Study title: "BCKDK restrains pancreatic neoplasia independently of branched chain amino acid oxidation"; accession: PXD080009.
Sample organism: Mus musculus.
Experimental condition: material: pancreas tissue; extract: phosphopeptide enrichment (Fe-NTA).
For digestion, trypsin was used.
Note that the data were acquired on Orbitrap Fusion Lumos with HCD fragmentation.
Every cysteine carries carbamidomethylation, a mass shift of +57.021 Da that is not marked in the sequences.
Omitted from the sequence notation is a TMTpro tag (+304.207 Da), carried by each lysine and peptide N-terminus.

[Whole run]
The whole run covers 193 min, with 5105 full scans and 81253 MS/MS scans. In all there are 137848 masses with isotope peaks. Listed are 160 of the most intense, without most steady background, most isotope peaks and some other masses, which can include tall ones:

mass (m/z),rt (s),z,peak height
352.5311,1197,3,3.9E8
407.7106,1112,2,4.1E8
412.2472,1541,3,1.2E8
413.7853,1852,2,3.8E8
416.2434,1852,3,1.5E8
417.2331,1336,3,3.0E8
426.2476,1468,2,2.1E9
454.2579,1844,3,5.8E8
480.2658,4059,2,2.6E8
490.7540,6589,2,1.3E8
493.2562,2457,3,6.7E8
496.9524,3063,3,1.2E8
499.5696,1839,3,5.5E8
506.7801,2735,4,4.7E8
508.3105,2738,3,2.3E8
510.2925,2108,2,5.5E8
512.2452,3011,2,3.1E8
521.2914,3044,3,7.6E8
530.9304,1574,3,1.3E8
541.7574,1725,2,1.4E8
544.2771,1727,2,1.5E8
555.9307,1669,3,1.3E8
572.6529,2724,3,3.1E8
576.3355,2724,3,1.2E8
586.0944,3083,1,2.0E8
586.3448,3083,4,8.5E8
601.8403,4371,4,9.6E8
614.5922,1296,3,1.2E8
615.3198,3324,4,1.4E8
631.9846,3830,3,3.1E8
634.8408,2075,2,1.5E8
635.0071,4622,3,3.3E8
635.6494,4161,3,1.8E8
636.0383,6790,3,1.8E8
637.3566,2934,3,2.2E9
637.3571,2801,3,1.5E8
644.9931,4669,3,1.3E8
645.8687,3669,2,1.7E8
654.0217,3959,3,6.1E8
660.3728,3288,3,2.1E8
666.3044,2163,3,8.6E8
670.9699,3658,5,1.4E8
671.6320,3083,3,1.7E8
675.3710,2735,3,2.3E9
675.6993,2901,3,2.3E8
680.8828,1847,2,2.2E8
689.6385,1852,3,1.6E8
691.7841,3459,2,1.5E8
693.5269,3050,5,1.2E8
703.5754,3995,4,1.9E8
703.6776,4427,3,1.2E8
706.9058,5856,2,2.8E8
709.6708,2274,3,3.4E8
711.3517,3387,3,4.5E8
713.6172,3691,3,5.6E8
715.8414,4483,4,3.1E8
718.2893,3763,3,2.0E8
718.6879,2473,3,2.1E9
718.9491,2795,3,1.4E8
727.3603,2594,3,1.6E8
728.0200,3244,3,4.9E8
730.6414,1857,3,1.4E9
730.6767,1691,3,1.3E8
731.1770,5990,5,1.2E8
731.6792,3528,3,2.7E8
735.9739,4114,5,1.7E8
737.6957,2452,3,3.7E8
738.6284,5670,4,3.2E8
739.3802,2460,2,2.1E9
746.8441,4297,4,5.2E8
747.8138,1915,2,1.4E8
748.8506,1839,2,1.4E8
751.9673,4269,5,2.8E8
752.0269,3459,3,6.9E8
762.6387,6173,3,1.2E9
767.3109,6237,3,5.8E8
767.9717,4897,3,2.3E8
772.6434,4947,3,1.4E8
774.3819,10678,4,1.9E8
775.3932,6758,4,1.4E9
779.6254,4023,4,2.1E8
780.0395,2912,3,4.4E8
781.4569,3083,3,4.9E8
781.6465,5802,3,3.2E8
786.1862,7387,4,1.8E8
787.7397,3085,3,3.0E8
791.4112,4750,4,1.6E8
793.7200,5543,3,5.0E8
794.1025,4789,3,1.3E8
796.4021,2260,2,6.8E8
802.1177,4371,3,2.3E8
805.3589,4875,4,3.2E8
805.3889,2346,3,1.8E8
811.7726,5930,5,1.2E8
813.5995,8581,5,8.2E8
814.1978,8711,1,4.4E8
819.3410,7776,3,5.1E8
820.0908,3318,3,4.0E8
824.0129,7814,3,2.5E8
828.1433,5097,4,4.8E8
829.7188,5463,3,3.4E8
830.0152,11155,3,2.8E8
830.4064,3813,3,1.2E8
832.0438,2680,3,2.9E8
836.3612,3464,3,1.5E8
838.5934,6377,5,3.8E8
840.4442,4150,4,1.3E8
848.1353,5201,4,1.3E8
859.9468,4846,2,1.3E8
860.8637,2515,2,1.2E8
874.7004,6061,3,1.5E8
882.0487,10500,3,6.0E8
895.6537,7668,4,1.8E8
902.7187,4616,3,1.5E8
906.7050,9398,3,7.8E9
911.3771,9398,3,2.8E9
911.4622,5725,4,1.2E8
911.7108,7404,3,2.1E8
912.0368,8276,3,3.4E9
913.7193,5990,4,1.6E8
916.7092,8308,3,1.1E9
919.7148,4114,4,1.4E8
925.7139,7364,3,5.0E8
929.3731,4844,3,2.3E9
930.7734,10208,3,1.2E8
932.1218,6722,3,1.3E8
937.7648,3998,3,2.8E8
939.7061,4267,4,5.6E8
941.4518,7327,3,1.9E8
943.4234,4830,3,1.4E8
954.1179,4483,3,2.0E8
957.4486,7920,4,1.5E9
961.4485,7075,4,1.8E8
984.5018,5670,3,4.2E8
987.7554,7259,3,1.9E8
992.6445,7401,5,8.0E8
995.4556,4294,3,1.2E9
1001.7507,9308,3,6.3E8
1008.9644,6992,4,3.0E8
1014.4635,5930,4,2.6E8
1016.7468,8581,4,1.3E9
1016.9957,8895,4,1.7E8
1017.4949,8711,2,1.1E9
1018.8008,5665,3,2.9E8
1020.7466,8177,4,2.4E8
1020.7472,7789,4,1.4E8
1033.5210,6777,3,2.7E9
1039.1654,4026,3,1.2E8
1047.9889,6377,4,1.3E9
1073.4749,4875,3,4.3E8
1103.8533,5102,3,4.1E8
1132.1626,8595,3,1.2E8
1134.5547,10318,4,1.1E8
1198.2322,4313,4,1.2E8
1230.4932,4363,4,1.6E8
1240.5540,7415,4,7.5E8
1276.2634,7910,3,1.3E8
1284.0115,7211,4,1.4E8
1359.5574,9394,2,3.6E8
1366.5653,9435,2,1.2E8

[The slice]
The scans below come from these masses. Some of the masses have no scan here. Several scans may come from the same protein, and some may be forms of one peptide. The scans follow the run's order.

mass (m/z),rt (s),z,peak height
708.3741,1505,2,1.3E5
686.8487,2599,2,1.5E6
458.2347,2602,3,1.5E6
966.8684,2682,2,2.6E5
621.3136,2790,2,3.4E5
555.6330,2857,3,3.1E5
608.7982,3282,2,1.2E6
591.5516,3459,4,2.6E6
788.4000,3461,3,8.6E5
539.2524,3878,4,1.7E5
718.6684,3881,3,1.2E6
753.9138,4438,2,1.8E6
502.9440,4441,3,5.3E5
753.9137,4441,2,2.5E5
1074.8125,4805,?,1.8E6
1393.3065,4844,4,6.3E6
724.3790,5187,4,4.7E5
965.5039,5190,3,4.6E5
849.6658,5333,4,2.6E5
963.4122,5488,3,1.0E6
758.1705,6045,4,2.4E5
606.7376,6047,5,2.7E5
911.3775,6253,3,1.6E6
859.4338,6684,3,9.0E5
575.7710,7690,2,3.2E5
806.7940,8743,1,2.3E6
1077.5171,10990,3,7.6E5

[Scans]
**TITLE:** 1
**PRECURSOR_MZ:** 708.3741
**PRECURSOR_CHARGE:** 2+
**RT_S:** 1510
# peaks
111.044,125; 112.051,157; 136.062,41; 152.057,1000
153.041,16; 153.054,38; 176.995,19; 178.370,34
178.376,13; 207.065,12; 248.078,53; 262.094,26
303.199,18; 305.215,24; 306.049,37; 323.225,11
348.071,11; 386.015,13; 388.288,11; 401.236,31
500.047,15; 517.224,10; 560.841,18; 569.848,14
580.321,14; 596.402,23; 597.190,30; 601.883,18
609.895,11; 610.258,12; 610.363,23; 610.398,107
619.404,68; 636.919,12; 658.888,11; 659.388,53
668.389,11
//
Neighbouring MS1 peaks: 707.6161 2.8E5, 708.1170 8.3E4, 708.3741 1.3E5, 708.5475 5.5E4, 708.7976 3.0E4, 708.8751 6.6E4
Candidate peptides: none found

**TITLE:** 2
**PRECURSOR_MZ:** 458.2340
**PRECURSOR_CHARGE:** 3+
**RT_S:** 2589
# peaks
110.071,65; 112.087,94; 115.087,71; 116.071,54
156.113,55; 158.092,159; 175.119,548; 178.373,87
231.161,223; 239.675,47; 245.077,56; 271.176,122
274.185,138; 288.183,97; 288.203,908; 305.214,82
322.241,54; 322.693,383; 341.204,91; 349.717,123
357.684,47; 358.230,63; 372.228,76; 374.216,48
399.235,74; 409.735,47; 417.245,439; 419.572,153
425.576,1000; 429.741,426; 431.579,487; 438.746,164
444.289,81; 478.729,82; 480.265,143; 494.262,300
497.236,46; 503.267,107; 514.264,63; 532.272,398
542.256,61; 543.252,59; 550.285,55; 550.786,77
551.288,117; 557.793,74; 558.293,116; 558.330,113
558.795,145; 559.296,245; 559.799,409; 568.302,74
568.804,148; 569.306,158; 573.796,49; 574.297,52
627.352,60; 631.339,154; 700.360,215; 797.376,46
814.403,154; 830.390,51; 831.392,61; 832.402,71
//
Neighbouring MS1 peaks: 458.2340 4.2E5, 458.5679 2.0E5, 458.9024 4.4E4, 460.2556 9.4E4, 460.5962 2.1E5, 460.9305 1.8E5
Candidate peptides:
1. RNS[Phospho]VDELR (prob. 0.99)
Matched peaks: 112.09 = immonium R-NH3 | 158.09 = y1-NH3+ | 175.12 = y1+ | 231.16 = b1++ | 245.08 = int. DE | 271.18 = y2-NH3+ | 288.18 = b2++ | 288.20 = y2+ | 305.21 = whole tag | 322.69 = b3-H3PO4++ | 372.23 = b4-H3PO4++ | 399.24 = y3-H2O+ | 417.25 = y3+ | 425.58 = precursor-H3PO4+++ | 429.74 = b5-H3PO4++ | 478.73 = b5++ | 494.26 = b6-H3PO4++ | 514.26 = y4-H2O+ | 532.27 = y4+ | 543.25 = b6++ | 558.33 = b2-NH3+ | 631.34 = y5+ | 700.36 = y6-H3PO4+ | 814.40 = y7-H3PO4+

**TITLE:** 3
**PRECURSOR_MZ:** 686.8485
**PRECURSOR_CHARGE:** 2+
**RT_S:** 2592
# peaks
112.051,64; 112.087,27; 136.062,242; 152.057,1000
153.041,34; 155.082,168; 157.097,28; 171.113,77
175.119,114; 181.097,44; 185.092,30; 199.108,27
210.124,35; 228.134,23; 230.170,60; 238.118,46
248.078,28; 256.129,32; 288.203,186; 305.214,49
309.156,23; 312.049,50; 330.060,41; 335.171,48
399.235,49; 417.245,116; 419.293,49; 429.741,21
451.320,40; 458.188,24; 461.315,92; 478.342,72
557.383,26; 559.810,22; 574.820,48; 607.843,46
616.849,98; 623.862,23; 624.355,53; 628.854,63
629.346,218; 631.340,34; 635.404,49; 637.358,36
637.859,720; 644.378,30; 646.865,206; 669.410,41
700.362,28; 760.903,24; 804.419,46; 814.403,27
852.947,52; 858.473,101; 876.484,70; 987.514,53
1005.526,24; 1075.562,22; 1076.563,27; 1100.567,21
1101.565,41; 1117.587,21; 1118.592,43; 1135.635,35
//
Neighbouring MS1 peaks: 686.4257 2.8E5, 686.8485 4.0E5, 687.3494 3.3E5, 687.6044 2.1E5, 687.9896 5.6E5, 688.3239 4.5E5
Same neutral mass as scan 2, in a different charge state and at about the same time. The peaks in common include scan 2's y1+, y2+, y3+ and y5+.
Candidate peptides:
1. RNS[Phospho]VDELR (prob. 0.99)
Matched peaks: 112.09 = immonium R-NH3 | 175.12 = y1+ | 288.20 = y2+ | 305.21 = whole tag | 399.24 = y3-H2O+ | 417.25 = y3+ | 429.74 = b5-H3PO4++ | 461.32 = b1+ | 631.34 = y5+ | 637.86 = precursor-H3PO4++ | 644.38 = b3-H3PO4+ | 700.36 = y6-H3PO4+ | 814.40 = y7-H3PO4+ | 858.47 = b5-H3PO4+ | 987.51 = b6-H3PO4+

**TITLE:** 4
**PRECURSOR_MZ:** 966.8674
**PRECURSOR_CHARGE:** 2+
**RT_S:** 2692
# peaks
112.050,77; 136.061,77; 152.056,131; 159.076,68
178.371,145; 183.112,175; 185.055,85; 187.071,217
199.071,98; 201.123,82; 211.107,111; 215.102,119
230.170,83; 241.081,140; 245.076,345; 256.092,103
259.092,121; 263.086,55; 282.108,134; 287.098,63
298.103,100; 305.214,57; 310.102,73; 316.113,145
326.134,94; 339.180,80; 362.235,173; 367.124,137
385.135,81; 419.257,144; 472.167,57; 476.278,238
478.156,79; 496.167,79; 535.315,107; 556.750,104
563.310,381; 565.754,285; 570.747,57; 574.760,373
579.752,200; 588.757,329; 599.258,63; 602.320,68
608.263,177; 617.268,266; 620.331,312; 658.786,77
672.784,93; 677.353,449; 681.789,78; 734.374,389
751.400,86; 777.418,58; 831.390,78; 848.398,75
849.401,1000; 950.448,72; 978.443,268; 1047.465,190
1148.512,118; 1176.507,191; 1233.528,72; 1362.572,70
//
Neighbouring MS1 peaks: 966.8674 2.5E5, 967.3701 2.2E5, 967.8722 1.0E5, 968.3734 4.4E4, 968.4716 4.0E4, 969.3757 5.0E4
Candidate peptides: unassigned

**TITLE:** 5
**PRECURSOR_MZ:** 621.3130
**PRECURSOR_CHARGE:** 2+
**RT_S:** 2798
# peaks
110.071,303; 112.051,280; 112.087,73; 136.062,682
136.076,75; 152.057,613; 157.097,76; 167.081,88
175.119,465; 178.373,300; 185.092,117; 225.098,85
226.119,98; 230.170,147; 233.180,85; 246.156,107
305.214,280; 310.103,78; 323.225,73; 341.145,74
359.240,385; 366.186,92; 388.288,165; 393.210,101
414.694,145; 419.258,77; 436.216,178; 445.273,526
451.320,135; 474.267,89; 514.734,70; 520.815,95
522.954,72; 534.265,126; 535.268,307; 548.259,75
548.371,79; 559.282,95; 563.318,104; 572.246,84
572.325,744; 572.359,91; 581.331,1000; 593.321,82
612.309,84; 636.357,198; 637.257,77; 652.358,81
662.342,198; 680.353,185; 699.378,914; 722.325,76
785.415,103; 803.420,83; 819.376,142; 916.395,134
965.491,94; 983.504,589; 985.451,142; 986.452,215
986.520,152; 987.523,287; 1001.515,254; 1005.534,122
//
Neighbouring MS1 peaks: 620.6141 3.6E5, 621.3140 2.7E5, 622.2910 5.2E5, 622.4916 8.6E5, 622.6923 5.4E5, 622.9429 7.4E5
Candidate peptides:
1. GT[Phospho]PQDLAR (prob. 0.99)
Matched peaks: 112.09 = immonium R-NH3 | 175.12 = y1+ | 246.16 = y2+ | 305.21 = whole tag | 341.15 = int. PQD | 359.24 = y3+ | 445.27 = b2-H3PO4+ | 474.27 = y4+ | 572.33 = precursor-H3PO4++ | 612.31 = precursor-H2O++ | 699.38 = y6+ | 785.42 = b5-H3PO4+

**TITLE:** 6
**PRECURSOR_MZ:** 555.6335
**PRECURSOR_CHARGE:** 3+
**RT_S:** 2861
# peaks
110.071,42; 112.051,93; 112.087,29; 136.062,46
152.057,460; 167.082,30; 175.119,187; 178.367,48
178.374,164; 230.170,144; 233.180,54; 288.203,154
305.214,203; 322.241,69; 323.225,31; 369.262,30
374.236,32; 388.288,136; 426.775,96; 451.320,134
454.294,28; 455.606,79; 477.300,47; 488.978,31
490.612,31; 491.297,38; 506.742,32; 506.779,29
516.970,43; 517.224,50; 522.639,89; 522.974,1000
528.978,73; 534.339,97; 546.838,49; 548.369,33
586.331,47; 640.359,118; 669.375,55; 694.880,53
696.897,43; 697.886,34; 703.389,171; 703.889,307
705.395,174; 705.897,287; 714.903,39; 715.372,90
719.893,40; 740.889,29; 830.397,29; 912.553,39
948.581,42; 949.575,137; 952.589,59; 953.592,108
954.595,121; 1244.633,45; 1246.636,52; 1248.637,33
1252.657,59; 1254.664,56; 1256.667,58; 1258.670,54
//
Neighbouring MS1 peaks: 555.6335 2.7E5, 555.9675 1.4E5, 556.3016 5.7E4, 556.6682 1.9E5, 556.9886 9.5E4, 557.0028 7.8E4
Candidate peptides:
1. KDEGTGT[Phospho]LR (prob. 0.40)
2. KDEGT[Phospho]GTLR (prob. 0.25)
Positional isomers that this scan does not fully resolve.
Matched peaks under the best match: 112.09 = immonium R-NH3 | 175.12 = y1+ | 288.20 = y2+ | 305.21 = whole tag | 369.26 = b1++ | 426.78 = b2++ | 491.30 = b3++ | 522.97 = precursor-H3PO4+++ | 586.33 = y6-H3PO4+ | 640.36 = b7-H3PO4++ | 696.90 = b8-H3PO4++ | 715.37 = y7-H3PO4+ | 830.40 = y8-H3PO4+ | 953.59 = a3+ | 954.60 = a3+ 13C

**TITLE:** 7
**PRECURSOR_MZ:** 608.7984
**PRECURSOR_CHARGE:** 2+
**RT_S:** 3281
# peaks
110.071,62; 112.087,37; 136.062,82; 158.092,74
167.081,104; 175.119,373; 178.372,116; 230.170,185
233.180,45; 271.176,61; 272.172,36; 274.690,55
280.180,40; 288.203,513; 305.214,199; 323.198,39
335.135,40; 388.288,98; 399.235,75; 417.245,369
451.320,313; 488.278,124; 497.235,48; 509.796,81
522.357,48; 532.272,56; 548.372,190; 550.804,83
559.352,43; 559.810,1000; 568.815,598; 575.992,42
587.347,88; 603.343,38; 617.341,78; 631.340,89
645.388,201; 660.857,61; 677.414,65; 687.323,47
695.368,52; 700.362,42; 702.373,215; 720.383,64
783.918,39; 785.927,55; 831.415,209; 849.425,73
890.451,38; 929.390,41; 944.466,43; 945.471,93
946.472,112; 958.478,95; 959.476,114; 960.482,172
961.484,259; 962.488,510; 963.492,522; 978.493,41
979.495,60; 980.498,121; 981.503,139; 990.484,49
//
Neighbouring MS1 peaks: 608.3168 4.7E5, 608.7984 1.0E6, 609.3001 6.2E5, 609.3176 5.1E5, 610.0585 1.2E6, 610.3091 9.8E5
Compared with scan 2, the neutral mass is about 156.10 Da lighter. The peaks in common include that scan's y1+, y2+, y3+, y4+ and y5+.
Candidate peptides:
1. NS[Phospho]VDELR (prob. 0.98)
Matched peaks: 112.09 = immonium R-NH3 | 158.09 = y1-NH3+ | 175.12 = y1+ | 271.18 = y2-NH3+ | 288.20 = y2+ | 305.21 = whole tag | 399.24 = y3-H2O+ | 417.25 = y3+ | 488.28 = b2-H3PO4+ | 532.27 = y4+ | 559.81 = precursor-H3PO4++ | 587.35 = b3-H3PO4+ | 631.34 = y5+ | 700.36 = y6-H3PO4+ | 702.37 = b4-H3PO4+ | 831.42 = b5-H3PO4+ | 929.39 = b5+

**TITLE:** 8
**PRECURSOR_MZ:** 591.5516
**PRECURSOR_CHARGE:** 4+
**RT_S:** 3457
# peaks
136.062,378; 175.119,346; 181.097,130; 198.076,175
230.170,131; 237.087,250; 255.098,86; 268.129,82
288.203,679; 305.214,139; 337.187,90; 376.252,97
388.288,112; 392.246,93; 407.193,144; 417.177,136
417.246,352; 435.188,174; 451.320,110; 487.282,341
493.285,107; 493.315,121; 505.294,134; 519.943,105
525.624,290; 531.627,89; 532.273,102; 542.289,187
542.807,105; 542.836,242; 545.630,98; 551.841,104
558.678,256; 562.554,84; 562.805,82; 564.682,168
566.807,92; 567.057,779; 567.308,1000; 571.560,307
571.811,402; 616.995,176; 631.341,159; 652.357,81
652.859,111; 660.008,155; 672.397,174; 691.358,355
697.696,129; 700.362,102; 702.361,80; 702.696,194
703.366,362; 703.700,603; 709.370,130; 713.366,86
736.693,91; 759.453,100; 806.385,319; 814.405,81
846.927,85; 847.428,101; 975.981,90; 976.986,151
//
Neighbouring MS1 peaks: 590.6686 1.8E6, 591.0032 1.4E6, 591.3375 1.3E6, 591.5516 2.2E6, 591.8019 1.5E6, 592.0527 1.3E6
Compared with scan 3, this peptide measures about 990.49 Da heavier. Shared peaks include scan 3's y1+, y2+, y3+ and y5+.
Candidate peptides:
1. AEADDGKRNS[Phospho]VDELR (prob. 0.99)
Matched peaks: 175.12 = y1+ | 288.20 = y2+ | 305.21 = whole tag | 376.25 = b1+ | 417.25 = y3+ | 487.28 = b2-H2O+ | 505.29 = b2+ | 519.94 = y10+++ | 532.27 = y4+ | 567.06 = precursor-H3PO4++++ | 567.31 = precursor-H3PO4++++ 13C | 631.34 = y5+ | 691.36 = b4+ | 700.36 = y6-H3PO4+ | 806.39 = b5+ | 814.41 = y7-H3PO4+

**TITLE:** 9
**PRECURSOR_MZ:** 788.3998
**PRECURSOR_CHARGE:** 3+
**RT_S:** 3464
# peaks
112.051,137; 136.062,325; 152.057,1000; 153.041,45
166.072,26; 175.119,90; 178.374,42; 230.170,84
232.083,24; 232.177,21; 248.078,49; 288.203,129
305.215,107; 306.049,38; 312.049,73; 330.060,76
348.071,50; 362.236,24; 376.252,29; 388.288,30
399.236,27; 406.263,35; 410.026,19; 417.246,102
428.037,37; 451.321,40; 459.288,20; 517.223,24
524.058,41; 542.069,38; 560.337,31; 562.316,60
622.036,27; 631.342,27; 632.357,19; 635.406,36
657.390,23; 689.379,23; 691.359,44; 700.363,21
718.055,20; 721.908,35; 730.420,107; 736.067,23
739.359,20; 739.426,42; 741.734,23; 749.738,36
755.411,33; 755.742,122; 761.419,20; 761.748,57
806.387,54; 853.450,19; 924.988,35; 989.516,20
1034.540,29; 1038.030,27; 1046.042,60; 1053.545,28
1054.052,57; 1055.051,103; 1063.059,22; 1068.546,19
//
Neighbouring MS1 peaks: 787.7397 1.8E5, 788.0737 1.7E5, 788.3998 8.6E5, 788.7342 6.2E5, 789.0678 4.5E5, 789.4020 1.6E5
Same neutral mass as scan 8, at another charge and at about the same time. Shared peaks include that scan's b1+, b4+, b5+, y1+, y2+, y3+ and y5+.
Candidate peptides:
1. AEADDGKRNS[Phospho]VDELR (prob. 0.99)
Matched peaks: 175.12 = y1+ | 288.20 = y2+ | 305.22 = whole tag | 376.25 = b1+ | 399.24 = y3-H2O+ | 417.25 = y3+ | 631.34 = y5+ | 691.36 = b4+ | 700.36 = y6-H3PO4+ | 730.42 = y10-H3PO4++ | 755.74 = precursor-H3PO4+++ | 806.39 = b5+ | 924.99 = b12-H3PO4++ | 989.52 = b13-H3PO4++

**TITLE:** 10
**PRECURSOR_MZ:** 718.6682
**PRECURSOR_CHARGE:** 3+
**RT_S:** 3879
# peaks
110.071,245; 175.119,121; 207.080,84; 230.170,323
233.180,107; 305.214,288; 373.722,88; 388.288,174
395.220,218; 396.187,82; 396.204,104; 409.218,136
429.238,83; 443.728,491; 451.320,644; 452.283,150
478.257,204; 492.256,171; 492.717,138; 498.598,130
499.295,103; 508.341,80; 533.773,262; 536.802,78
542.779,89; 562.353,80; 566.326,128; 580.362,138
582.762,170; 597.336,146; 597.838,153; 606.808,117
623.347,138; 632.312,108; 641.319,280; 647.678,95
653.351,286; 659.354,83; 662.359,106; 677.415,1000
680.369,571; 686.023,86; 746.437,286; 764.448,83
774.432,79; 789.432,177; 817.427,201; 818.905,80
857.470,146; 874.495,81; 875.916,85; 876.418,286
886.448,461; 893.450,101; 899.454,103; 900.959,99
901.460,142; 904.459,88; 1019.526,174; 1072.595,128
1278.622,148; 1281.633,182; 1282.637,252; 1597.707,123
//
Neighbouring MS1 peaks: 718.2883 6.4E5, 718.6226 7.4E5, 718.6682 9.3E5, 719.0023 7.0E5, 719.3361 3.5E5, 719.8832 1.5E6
Candidate peptides:
1. FNGGHS[Phospho]PTQS[Phospho]PEK (prob. 0.98)
Matched peaks: 110.07 = immonium H | 305.21 = whole tag | 373.72 = y4-H3PO4++ | 409.22 = b5++ | 443.73 = b6-H3PO4++ | 451.32 = y1+ | 452.28 = b1+ | 492.26 = b7-H3PO4++ | 492.72 = b6++ | 536.80 = y7-H3PO4++ | 542.78 = b8-H3PO4++ | 562.35 = y2-H2O+ | 566.33 = b2+ | 580.36 = y2+ | 582.76 = b8-H2O++ | 606.81 = b9-H3PO4++ | 623.35 = b3+ | 662.36 = b4-H2O+ | 677.42 = y3+ | 680.37 = b4+ | 746.44 = y4-H3PO4+ | 789.43 = a5+ | 817.43 = b5+ | 874.50 = y5-H3PO4+ | 886.45 = b6-H3PO4+ | 1072.60 = y7-H3PO4+

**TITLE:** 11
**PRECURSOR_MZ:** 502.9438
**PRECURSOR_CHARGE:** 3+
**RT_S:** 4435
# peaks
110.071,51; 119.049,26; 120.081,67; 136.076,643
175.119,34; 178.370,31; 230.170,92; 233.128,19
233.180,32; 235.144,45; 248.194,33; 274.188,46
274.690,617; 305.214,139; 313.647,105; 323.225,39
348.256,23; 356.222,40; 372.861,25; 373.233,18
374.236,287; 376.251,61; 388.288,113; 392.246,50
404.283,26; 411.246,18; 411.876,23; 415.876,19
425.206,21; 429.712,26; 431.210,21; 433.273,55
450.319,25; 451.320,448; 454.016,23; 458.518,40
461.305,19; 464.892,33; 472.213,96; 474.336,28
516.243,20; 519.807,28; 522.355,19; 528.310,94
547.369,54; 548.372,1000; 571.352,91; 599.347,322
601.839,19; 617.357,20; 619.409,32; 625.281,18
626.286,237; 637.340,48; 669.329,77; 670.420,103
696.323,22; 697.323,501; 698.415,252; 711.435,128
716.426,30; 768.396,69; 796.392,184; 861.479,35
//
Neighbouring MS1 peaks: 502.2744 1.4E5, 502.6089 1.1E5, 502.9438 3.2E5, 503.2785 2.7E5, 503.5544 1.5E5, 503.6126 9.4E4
Candidate peptides:
1. S[Phospho]PGAVYPK (prob. 0.99)
Matched peaks: 136.08 = immonium Y | 274.69 = y2++ | 305.21 = whole tag | 356.22 = y3++ | 451.32 = y1+ | 472.21 = b1+ | 528.31 = b3-H3PO4+ | 548.37 = y2+ | 599.35 = b4-H3PO4+ | 626.29 = b3+ | 669.33 = a4+ | 697.32 = b4+ | 698.42 = b5-H3PO4+ | 711.44 = y3+ | 768.40 = a5+ | 796.39 = b5+ | 861.48 = b6-H3PO4+

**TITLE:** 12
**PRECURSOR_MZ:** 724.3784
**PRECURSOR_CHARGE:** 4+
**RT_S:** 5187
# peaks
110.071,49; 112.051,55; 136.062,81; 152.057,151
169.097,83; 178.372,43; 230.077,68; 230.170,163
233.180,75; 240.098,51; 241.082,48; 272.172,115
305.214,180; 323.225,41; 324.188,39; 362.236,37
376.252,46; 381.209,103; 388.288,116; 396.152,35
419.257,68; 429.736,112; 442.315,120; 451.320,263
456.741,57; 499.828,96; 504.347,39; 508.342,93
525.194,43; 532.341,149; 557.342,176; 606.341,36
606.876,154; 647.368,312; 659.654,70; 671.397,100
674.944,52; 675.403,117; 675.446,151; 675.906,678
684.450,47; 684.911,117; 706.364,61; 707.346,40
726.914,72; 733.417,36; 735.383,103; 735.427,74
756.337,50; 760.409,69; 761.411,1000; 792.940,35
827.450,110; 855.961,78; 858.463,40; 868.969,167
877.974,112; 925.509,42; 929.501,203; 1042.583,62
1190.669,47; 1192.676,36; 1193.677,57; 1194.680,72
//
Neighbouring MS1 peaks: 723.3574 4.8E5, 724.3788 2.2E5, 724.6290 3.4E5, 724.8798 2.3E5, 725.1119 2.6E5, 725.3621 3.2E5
Candidate peptides:
1. GGIDNPAITS[Phospho]DQEVDDKK (prob. 0.95)
Matched peaks: 169.10 = int. PA | 230.08 = int. DN | 305.21 = whole tag | 362.24 = b1+ | 419.26 = b2+ | 442.32 = y2++ | 451.32 = y1+ | 499.83 = y3++ | 504.35 = a3+ | 532.34 = b3+ | 557.34 = y4++ | 606.88 = y5++ | 647.37 = b4+ | 671.40 = y6++ | 726.91 = y7-NH3++ | 733.42 = a5+ | 735.43 = y7++ | 761.41 = b5+ | 792.94 = y8++ | 827.45 = y9-H3PO4++ | 858.46 = b6+ | 877.97 = y10-H3PO4++ | 929.50 = b7+ | 1042.58 = b8+

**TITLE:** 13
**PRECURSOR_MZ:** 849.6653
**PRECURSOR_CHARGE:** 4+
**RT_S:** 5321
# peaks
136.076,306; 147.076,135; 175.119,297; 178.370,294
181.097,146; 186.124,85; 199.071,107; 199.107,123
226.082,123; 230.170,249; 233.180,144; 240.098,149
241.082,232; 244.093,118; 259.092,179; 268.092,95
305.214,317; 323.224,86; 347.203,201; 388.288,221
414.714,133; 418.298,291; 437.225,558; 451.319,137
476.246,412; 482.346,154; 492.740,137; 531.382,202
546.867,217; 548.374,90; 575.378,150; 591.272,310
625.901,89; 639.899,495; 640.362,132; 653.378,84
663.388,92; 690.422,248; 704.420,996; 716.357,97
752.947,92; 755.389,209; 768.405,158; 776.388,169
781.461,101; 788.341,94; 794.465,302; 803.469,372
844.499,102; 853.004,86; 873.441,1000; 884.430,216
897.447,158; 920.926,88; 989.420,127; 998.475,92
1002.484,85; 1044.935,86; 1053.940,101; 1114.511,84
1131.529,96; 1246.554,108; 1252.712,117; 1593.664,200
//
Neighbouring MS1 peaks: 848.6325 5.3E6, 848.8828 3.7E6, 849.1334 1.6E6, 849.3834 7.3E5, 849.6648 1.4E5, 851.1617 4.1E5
Candidate peptides:
1. LLQDCGHFT[Phospho]EKPRT[Phospho]APLGSTGEGR (prob. 0.60)
Matched peaks: 175.12 = y1+ | 181.10 = y3++ | 226.08 = int. GEG-H2O | 244.09 = int. GEG | 305.21 = whole tag | 418.30 = b1+ | 437.23 = y9++ | 531.38 = b2+ | 776.39 = y8+ | 873.44 = y9+

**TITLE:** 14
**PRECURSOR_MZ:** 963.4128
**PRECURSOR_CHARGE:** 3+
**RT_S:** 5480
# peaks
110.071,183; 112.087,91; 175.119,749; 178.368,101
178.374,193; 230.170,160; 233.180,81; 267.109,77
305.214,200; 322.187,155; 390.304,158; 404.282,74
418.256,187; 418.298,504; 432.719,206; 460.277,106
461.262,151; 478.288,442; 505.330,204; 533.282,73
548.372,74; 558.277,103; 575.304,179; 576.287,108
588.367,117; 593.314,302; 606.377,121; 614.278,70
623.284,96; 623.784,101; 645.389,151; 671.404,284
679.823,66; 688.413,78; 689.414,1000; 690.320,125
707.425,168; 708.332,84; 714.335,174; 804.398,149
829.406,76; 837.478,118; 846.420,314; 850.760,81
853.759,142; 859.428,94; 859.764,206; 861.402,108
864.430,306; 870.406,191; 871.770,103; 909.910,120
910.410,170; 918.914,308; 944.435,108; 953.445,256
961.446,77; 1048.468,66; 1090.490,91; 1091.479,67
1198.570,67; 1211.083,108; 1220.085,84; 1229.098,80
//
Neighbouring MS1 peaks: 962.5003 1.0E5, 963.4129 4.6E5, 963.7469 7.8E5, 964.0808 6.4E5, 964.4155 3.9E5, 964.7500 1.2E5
Candidate peptides:
1. LSTT[Phospho]PS[Phospho]PTNS[Phospho]LHEDGVDDFRR (prob. 0.50)
2. LSTT[Phospho]PS[Phospho]PT[Phospho]NSLHEDGVDDFRR (prob. 0.25)
3. LSTTPS[Phospho]PT[Phospho]NS[Phospho]LHEDGVDDFRR (prob. 0.15)
Positional isomers that this scan does not fully resolve.
Matched peaks under the best match: 110.07 = immonium H | 112.09 = immonium R-NH3 | 175.12 = y1+ | 267.11 = int. HE | 305.21 = whole tag | 390.30 = a1+ | 418.30 = b1+ | 432.72 = y7++ | 460.28 = y3-H2O+ | 461.26 = y3-NH3+ | 478.29 = y3+ | 505.33 = b2+ | 575.30 = y4-H2O+ | 576.29 = y4-NH3+ | 588.37 = b3-H2O+ | 593.31 = y4+ | 606.38 = b3+ | 614.28 = y10-H2O++ | 623.28 = y10++ | 623.78 = y10++ 13C | 679.82 = y11++ | 689.41 = b4-H3PO4+ | 714.34 = y12-H3PO4++ | 846.42 = y7-H2O+ | 864.43 = y7+ | 870.41 = y15-H3PO4++ | 961.45 = y8-H2O+ | 1090.49 = y9-H2O+ | 1091.48 = y9-NH3+

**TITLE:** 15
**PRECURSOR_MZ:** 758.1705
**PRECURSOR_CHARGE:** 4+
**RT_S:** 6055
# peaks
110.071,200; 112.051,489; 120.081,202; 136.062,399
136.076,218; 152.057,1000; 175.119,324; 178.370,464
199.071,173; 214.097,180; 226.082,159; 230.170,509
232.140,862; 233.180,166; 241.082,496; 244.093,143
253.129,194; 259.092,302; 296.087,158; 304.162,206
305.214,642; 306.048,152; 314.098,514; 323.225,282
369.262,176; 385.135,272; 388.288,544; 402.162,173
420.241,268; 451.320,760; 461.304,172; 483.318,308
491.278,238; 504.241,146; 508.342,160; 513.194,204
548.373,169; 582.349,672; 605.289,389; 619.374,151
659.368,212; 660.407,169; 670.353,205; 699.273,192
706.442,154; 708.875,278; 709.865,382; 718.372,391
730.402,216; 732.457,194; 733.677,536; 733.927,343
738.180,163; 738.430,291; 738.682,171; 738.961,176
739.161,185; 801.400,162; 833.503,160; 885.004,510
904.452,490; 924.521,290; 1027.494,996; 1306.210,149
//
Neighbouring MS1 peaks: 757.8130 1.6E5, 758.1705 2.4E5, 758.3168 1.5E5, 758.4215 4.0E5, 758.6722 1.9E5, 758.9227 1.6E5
Candidate peptides:
1. KLDES[Phospho]PVLKPEFIGHDGR (prob. 0.90)
Matched peaks: 110.07 = immonium H | 120.08 = immonium F | 175.12 = y1+ | 232.14 = y2+ | 305.21 = whole tag | 369.26 = b1++ | 483.32 = b3++ | 582.35 = b5-H3PO4++ | 730.40 = y10++ | 733.68 = precursor-H3PO4++++ | 733.93 = precursor-H3PO4++++ 13C | 801.40 = y7+ | 885.00 = y13++ | 1027.49 = y9+

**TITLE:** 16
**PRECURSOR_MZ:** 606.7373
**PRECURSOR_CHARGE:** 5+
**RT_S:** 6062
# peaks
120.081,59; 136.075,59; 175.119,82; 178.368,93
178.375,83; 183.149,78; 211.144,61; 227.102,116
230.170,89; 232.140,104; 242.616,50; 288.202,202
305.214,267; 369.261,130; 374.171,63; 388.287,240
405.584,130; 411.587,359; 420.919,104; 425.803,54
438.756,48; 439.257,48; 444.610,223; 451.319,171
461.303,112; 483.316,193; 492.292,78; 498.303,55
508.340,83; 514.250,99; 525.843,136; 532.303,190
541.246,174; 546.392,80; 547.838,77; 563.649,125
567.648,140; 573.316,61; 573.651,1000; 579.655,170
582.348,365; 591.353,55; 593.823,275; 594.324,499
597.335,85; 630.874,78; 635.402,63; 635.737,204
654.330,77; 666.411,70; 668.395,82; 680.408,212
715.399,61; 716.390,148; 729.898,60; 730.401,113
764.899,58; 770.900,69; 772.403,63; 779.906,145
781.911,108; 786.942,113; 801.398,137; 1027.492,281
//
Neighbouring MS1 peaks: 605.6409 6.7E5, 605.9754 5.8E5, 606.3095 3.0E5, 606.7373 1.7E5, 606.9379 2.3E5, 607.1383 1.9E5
Same neutral mass as scan 15, at another charge and at about the same time. Shared peaks include scan 15's b1++, b3++, y1+, y2+, y7+, y9+ and y10++.
Candidate peptides:
1. KLDES[Phospho]PVLKPEFIGHDGR (prob. 0.99)
Matched peaks: 120.08 = immonium F | 175.12 = y1+ | 232.14 = y2+ | 242.62 = y4++ | 305.21 = whole tag | 369.26 = b1++ | 374.17 = int. PEF | 425.80 = b2++ | 483.32 = b3++ | 514.25 = y9++ | 541.25 = y5+ | 547.84 = b4++ | 582.35 = b5-H3PO4++ | 630.87 = b6-H3PO4++ | 654.33 = y6+ | 668.40 = b9+++ | 680.41 = b7-H3PO4++ | 730.40 = y10++ | 786.94 = y11++ | 801.40 = y7+ | 1027.49 = y9+

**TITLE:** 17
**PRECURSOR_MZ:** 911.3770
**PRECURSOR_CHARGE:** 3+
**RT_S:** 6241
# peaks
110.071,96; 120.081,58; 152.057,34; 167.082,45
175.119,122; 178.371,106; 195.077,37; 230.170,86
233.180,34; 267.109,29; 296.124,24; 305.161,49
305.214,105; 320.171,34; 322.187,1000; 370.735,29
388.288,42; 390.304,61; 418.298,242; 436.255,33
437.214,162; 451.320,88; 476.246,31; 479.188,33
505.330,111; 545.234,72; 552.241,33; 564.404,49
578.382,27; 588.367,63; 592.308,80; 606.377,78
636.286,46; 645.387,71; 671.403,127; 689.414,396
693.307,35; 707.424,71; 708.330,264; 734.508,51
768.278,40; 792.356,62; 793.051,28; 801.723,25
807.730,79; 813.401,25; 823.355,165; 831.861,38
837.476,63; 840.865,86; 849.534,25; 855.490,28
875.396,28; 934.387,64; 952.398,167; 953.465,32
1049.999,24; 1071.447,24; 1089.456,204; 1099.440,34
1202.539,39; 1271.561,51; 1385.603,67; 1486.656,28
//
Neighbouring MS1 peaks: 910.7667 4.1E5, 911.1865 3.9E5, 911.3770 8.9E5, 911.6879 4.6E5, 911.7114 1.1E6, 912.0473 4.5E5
Candidate peptides:
1. LSTT[Phospho]PS[Phospho]PTNS[Phospho]LHEDGVDDFR (prob. 0.98)
Matched peaks: 110.07 = immonium H | 120.08 = immonium F | 175.12 = y1+ | 267.11 = int. HE | 305.16 = y2-NH3+ | 305.21 = whole tag | 322.19 = y2+ | 390.30 = a1+ | 418.30 = b1+ | 437.21 = y3+ | 505.33 = b2+ | 545.23 = y9++ | 552.24 = y4+ | 578.38 = a3+ | 588.37 = b3-H2O+ | 606.38 = b3+ | 636.29 = y11-H3PO4++ | 689.41 = b4-H3PO4+ | 693.31 = y12-H3PO4++ | 708.33 = y6+ | 792.36 = y14-H3PO4++ | 823.36 = y7+ | 934.39 = y8-H2O+ | 952.40 = y8+ | 953.47 = b6-H3PO4+ | 1071.45 = y9-H2O+ | 1089.46 = y9+ | 1202.54 = y10+ | 1271.56 = y11-H3PO4+ | 1385.60 = y12-H3PO4+ | 1486.66 = y13-H3PO4+

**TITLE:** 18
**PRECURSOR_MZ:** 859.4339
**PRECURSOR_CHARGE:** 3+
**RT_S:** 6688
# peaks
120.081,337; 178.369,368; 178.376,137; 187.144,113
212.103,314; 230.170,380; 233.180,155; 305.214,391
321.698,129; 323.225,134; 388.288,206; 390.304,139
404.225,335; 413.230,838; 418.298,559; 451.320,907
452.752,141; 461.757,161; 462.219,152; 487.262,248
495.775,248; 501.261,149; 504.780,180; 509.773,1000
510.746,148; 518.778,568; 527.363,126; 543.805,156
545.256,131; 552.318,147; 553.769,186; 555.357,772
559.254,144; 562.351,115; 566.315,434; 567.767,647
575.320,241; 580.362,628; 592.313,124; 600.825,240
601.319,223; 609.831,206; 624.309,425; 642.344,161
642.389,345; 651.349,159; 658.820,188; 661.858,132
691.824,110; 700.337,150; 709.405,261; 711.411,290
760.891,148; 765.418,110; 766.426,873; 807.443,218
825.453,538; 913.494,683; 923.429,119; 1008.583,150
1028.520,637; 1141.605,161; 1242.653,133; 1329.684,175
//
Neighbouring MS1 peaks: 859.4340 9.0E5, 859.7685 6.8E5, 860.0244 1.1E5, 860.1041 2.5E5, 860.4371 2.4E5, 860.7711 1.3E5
Candidate peptides:
1. LHSS[Phospho]NPNLSTLDFGEEK (prob. 0.98)
Matched peaks: 120.08 = immonium F | 212.10 = int. NP | 305.21 = whole tag | 321.70 = b3++ | 390.30 = a1+ | 413.23 = b5-H3PO4++ | 418.30 = b1+ | 451.32 = y1+ | 461.76 = b6-H3PO4++ | 462.22 = b5++ | 510.75 = b6++ | 518.78 = b7-H3PO4++ | 527.36 = a2+ | 555.36 = b2+ | 559.25 = b7-NH3++ | 562.35 = y2-H2O+ | 567.77 = b7++ | 575.32 = b8-H3PO4++ | 580.36 = y2+ | 624.31 = b8++ | 642.39 = b3+ | 658.82 = b9-H2O++ | 709.41 = y3+ | 711.41 = b4-H3PO4+ | 766.43 = y4+ | 825.45 = b5-H3PO4+ | 913.49 = y5+ | 923.43 = b5+ | 1028.52 = y6+ | 1141.61 = y7+ | 1242.65 = y8+ | 1329.68 = y9+

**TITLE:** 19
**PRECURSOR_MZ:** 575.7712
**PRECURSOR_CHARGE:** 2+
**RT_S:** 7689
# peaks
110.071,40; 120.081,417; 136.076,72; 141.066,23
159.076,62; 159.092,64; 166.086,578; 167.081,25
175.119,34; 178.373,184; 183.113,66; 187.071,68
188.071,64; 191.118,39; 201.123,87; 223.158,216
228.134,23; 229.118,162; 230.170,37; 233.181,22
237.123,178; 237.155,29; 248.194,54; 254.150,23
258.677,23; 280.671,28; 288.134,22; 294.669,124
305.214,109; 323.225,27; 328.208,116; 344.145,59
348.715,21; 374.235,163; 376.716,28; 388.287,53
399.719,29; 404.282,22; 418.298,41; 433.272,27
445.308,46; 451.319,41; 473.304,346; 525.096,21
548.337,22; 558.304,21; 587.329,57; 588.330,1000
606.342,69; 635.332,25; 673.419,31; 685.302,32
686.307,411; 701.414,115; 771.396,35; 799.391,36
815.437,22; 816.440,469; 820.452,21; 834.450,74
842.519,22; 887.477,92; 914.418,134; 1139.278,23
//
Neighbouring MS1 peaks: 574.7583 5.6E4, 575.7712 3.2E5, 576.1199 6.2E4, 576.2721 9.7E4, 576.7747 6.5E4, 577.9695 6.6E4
Candidate peptides:
1. S[Phospho]VDLDAF (prob. 0.99)
Matched peaks: 120.08 = immonium F | 159.08 = int. DA-CO | 166.09 = y1+ | 187.07 = int. DA | 201.12 = int. DL-CO | 229.12 = int. DL | 237.12 = y2+ | 305.21 = whole tag | 344.15 = int. DLD | 473.30 = b2-H3PO4+ | 588.33 = b3-H3PO4+ | 686.31 = b3+ | 701.41 = b4-H3PO4+ | 771.40 = a4+ | 799.39 = b4+ | 816.44 = b5-H3PO4+ | 887.48 = b6-H3PO4+ | 914.42 = b5+

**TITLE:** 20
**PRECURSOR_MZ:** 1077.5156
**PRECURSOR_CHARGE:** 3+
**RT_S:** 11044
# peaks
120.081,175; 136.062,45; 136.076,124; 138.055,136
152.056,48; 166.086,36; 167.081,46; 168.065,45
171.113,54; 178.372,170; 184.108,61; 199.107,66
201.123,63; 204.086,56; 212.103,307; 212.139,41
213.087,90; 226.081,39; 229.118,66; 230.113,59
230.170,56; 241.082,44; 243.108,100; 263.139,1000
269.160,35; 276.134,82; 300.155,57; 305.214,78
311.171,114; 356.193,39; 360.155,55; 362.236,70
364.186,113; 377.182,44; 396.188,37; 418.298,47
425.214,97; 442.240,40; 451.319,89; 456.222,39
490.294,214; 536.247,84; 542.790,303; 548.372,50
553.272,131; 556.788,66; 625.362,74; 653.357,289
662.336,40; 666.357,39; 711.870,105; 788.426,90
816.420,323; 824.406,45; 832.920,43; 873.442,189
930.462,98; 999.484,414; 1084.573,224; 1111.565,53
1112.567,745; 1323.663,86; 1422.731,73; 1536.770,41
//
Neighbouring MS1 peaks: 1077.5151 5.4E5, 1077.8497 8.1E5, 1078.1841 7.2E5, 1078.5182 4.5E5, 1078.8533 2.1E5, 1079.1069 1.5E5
Candidate peptides:
1. GQYYGGS[Phospho]LPNVNQIGSSSVDLAFQTPF (prob. 0.99)
Matched peaks: 120.08 = immonium F | 136.08 = immonium Y | 166.09 = y1+ | 171.11 = int. IG | 184.11 = int. PN-CO | 199.11 = int. TP | 201.12 = int. DL-CO | 212.10 = int. PN | 229.12 = int. DL | 230.11 = int. QT | 243.11 = int. NQ | 263.14 = y2+ | 276.13 = int. FQ | 300.16 = int. DLA | 305.21 = whole tag | 311.17 = int. PNV | 356.19 = int. NQI | 362.24 = b1+ | 364.19 = y3+ | 377.18 = int. FQT | 425.21 = int. PNVN | 456.22 = int. NVNQ | 490.29 = b2+ | 553.27 = int. PNVNQ | 625.36 = a3+ | 653.36 = b3+ | 666.36 = int. PNVNQI | 788.43 = a4+ | 816.42 = b4+ | 873.44 = b5+ | 930.46 = b6+ | 999.48 = b7-H3PO4+ | 1112.57 = b8-H3PO4+ | 1323.66 = b10-H3PO4+ | 1422.73 = b11-H3PO4+ | 1536.77 = b12-H3PO4+

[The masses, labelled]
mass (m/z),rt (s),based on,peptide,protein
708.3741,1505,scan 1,unlabelled,-
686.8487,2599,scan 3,RNS[Phospho]VDELR,Cd2ap
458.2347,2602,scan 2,RNS[Phospho]VDELR,Cd2ap
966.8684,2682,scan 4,unlabelled,-
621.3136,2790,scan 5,GT[Phospho]PQDLAR,Tln1
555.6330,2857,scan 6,KDEGTGT[Phospho]LR (only a guess),"Tln1, if the peptide is right"
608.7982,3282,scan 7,NS[Phospho]VDELR,Cd2ap (or a close relative)
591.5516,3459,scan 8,AEADDGKRNS[Phospho]VDELR,Cd2ap
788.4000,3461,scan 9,AEADDGKRNS[Phospho]VDELR,Cd2ap
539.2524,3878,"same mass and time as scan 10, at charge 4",FNGGHS[Phospho]PTQS[Phospho]PEK,Cd2ap
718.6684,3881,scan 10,FNGGHS[Phospho]PTQS[Phospho]PEK,Cd2ap
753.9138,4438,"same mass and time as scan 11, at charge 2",S[Phospho]PGAVYPK,Cd2ap
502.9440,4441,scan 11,S[Phospho]PGAVYPK,Cd2ap
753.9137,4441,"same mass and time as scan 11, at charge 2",S[Phospho]PGAVYPK,Cd2ap
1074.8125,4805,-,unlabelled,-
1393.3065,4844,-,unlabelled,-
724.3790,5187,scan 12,GGIDNPAITS[Phospho]DQEVDDKK,Arhgap5
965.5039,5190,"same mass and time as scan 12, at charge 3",GGIDNPAITS[Phospho]DQEVDDKK,Arhgap5
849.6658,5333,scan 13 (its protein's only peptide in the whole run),LLQDCGHFT[Phospho]EKPRT[Phospho]APLGSTGEGR (uncertain),"Rel, if the peptide is right (rests on one peptide)"
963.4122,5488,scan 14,LSTT[Phospho]PS[Phospho]PTNS[Phospho]LHEDGVDDFRR (site uncertain),Tox4
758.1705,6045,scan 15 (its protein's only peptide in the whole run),KLDES[Phospho]PVLKPEFIGHDGR,Setd2 (rests on one peptide)
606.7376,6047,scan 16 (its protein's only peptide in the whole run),KLDES[Phospho]PVLKPEFIGHDGR,Setd2 (rests on one peptide)
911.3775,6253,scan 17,LSTT[Phospho]PS[Phospho]PTNS[Phospho]LHEDGVDDFR,Tox4
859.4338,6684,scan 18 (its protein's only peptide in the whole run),LHSS[Phospho]NPNLSTLDFGEEK,Osbpl3 (rests on one peptide)
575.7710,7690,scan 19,S[Phospho]VDLDAF,Cd2ap
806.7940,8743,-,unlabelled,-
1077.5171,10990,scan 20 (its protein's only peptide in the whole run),GQYYGGS[Phospho]LPNVNQIGSSSVDLAFQTPF,Crtc1 (rests on one peptide)

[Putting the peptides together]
- Scans 2, 3, 7, 8, 9, 10, 11 and 19: 6 peptides of CD2-associated protein (Cd2ap, Q9JLQ0). These scans cover residues 404-411, 458-464, 505-517 and 571-585 of its 637 residues. 1 of the peptides could also come from a close relative.
- Scans 14 and 17: 2 peptides of TOX high mobility group box family member 4 (Tox4, Q8BU11). These scans cover residues 173-193 of its 619 residues.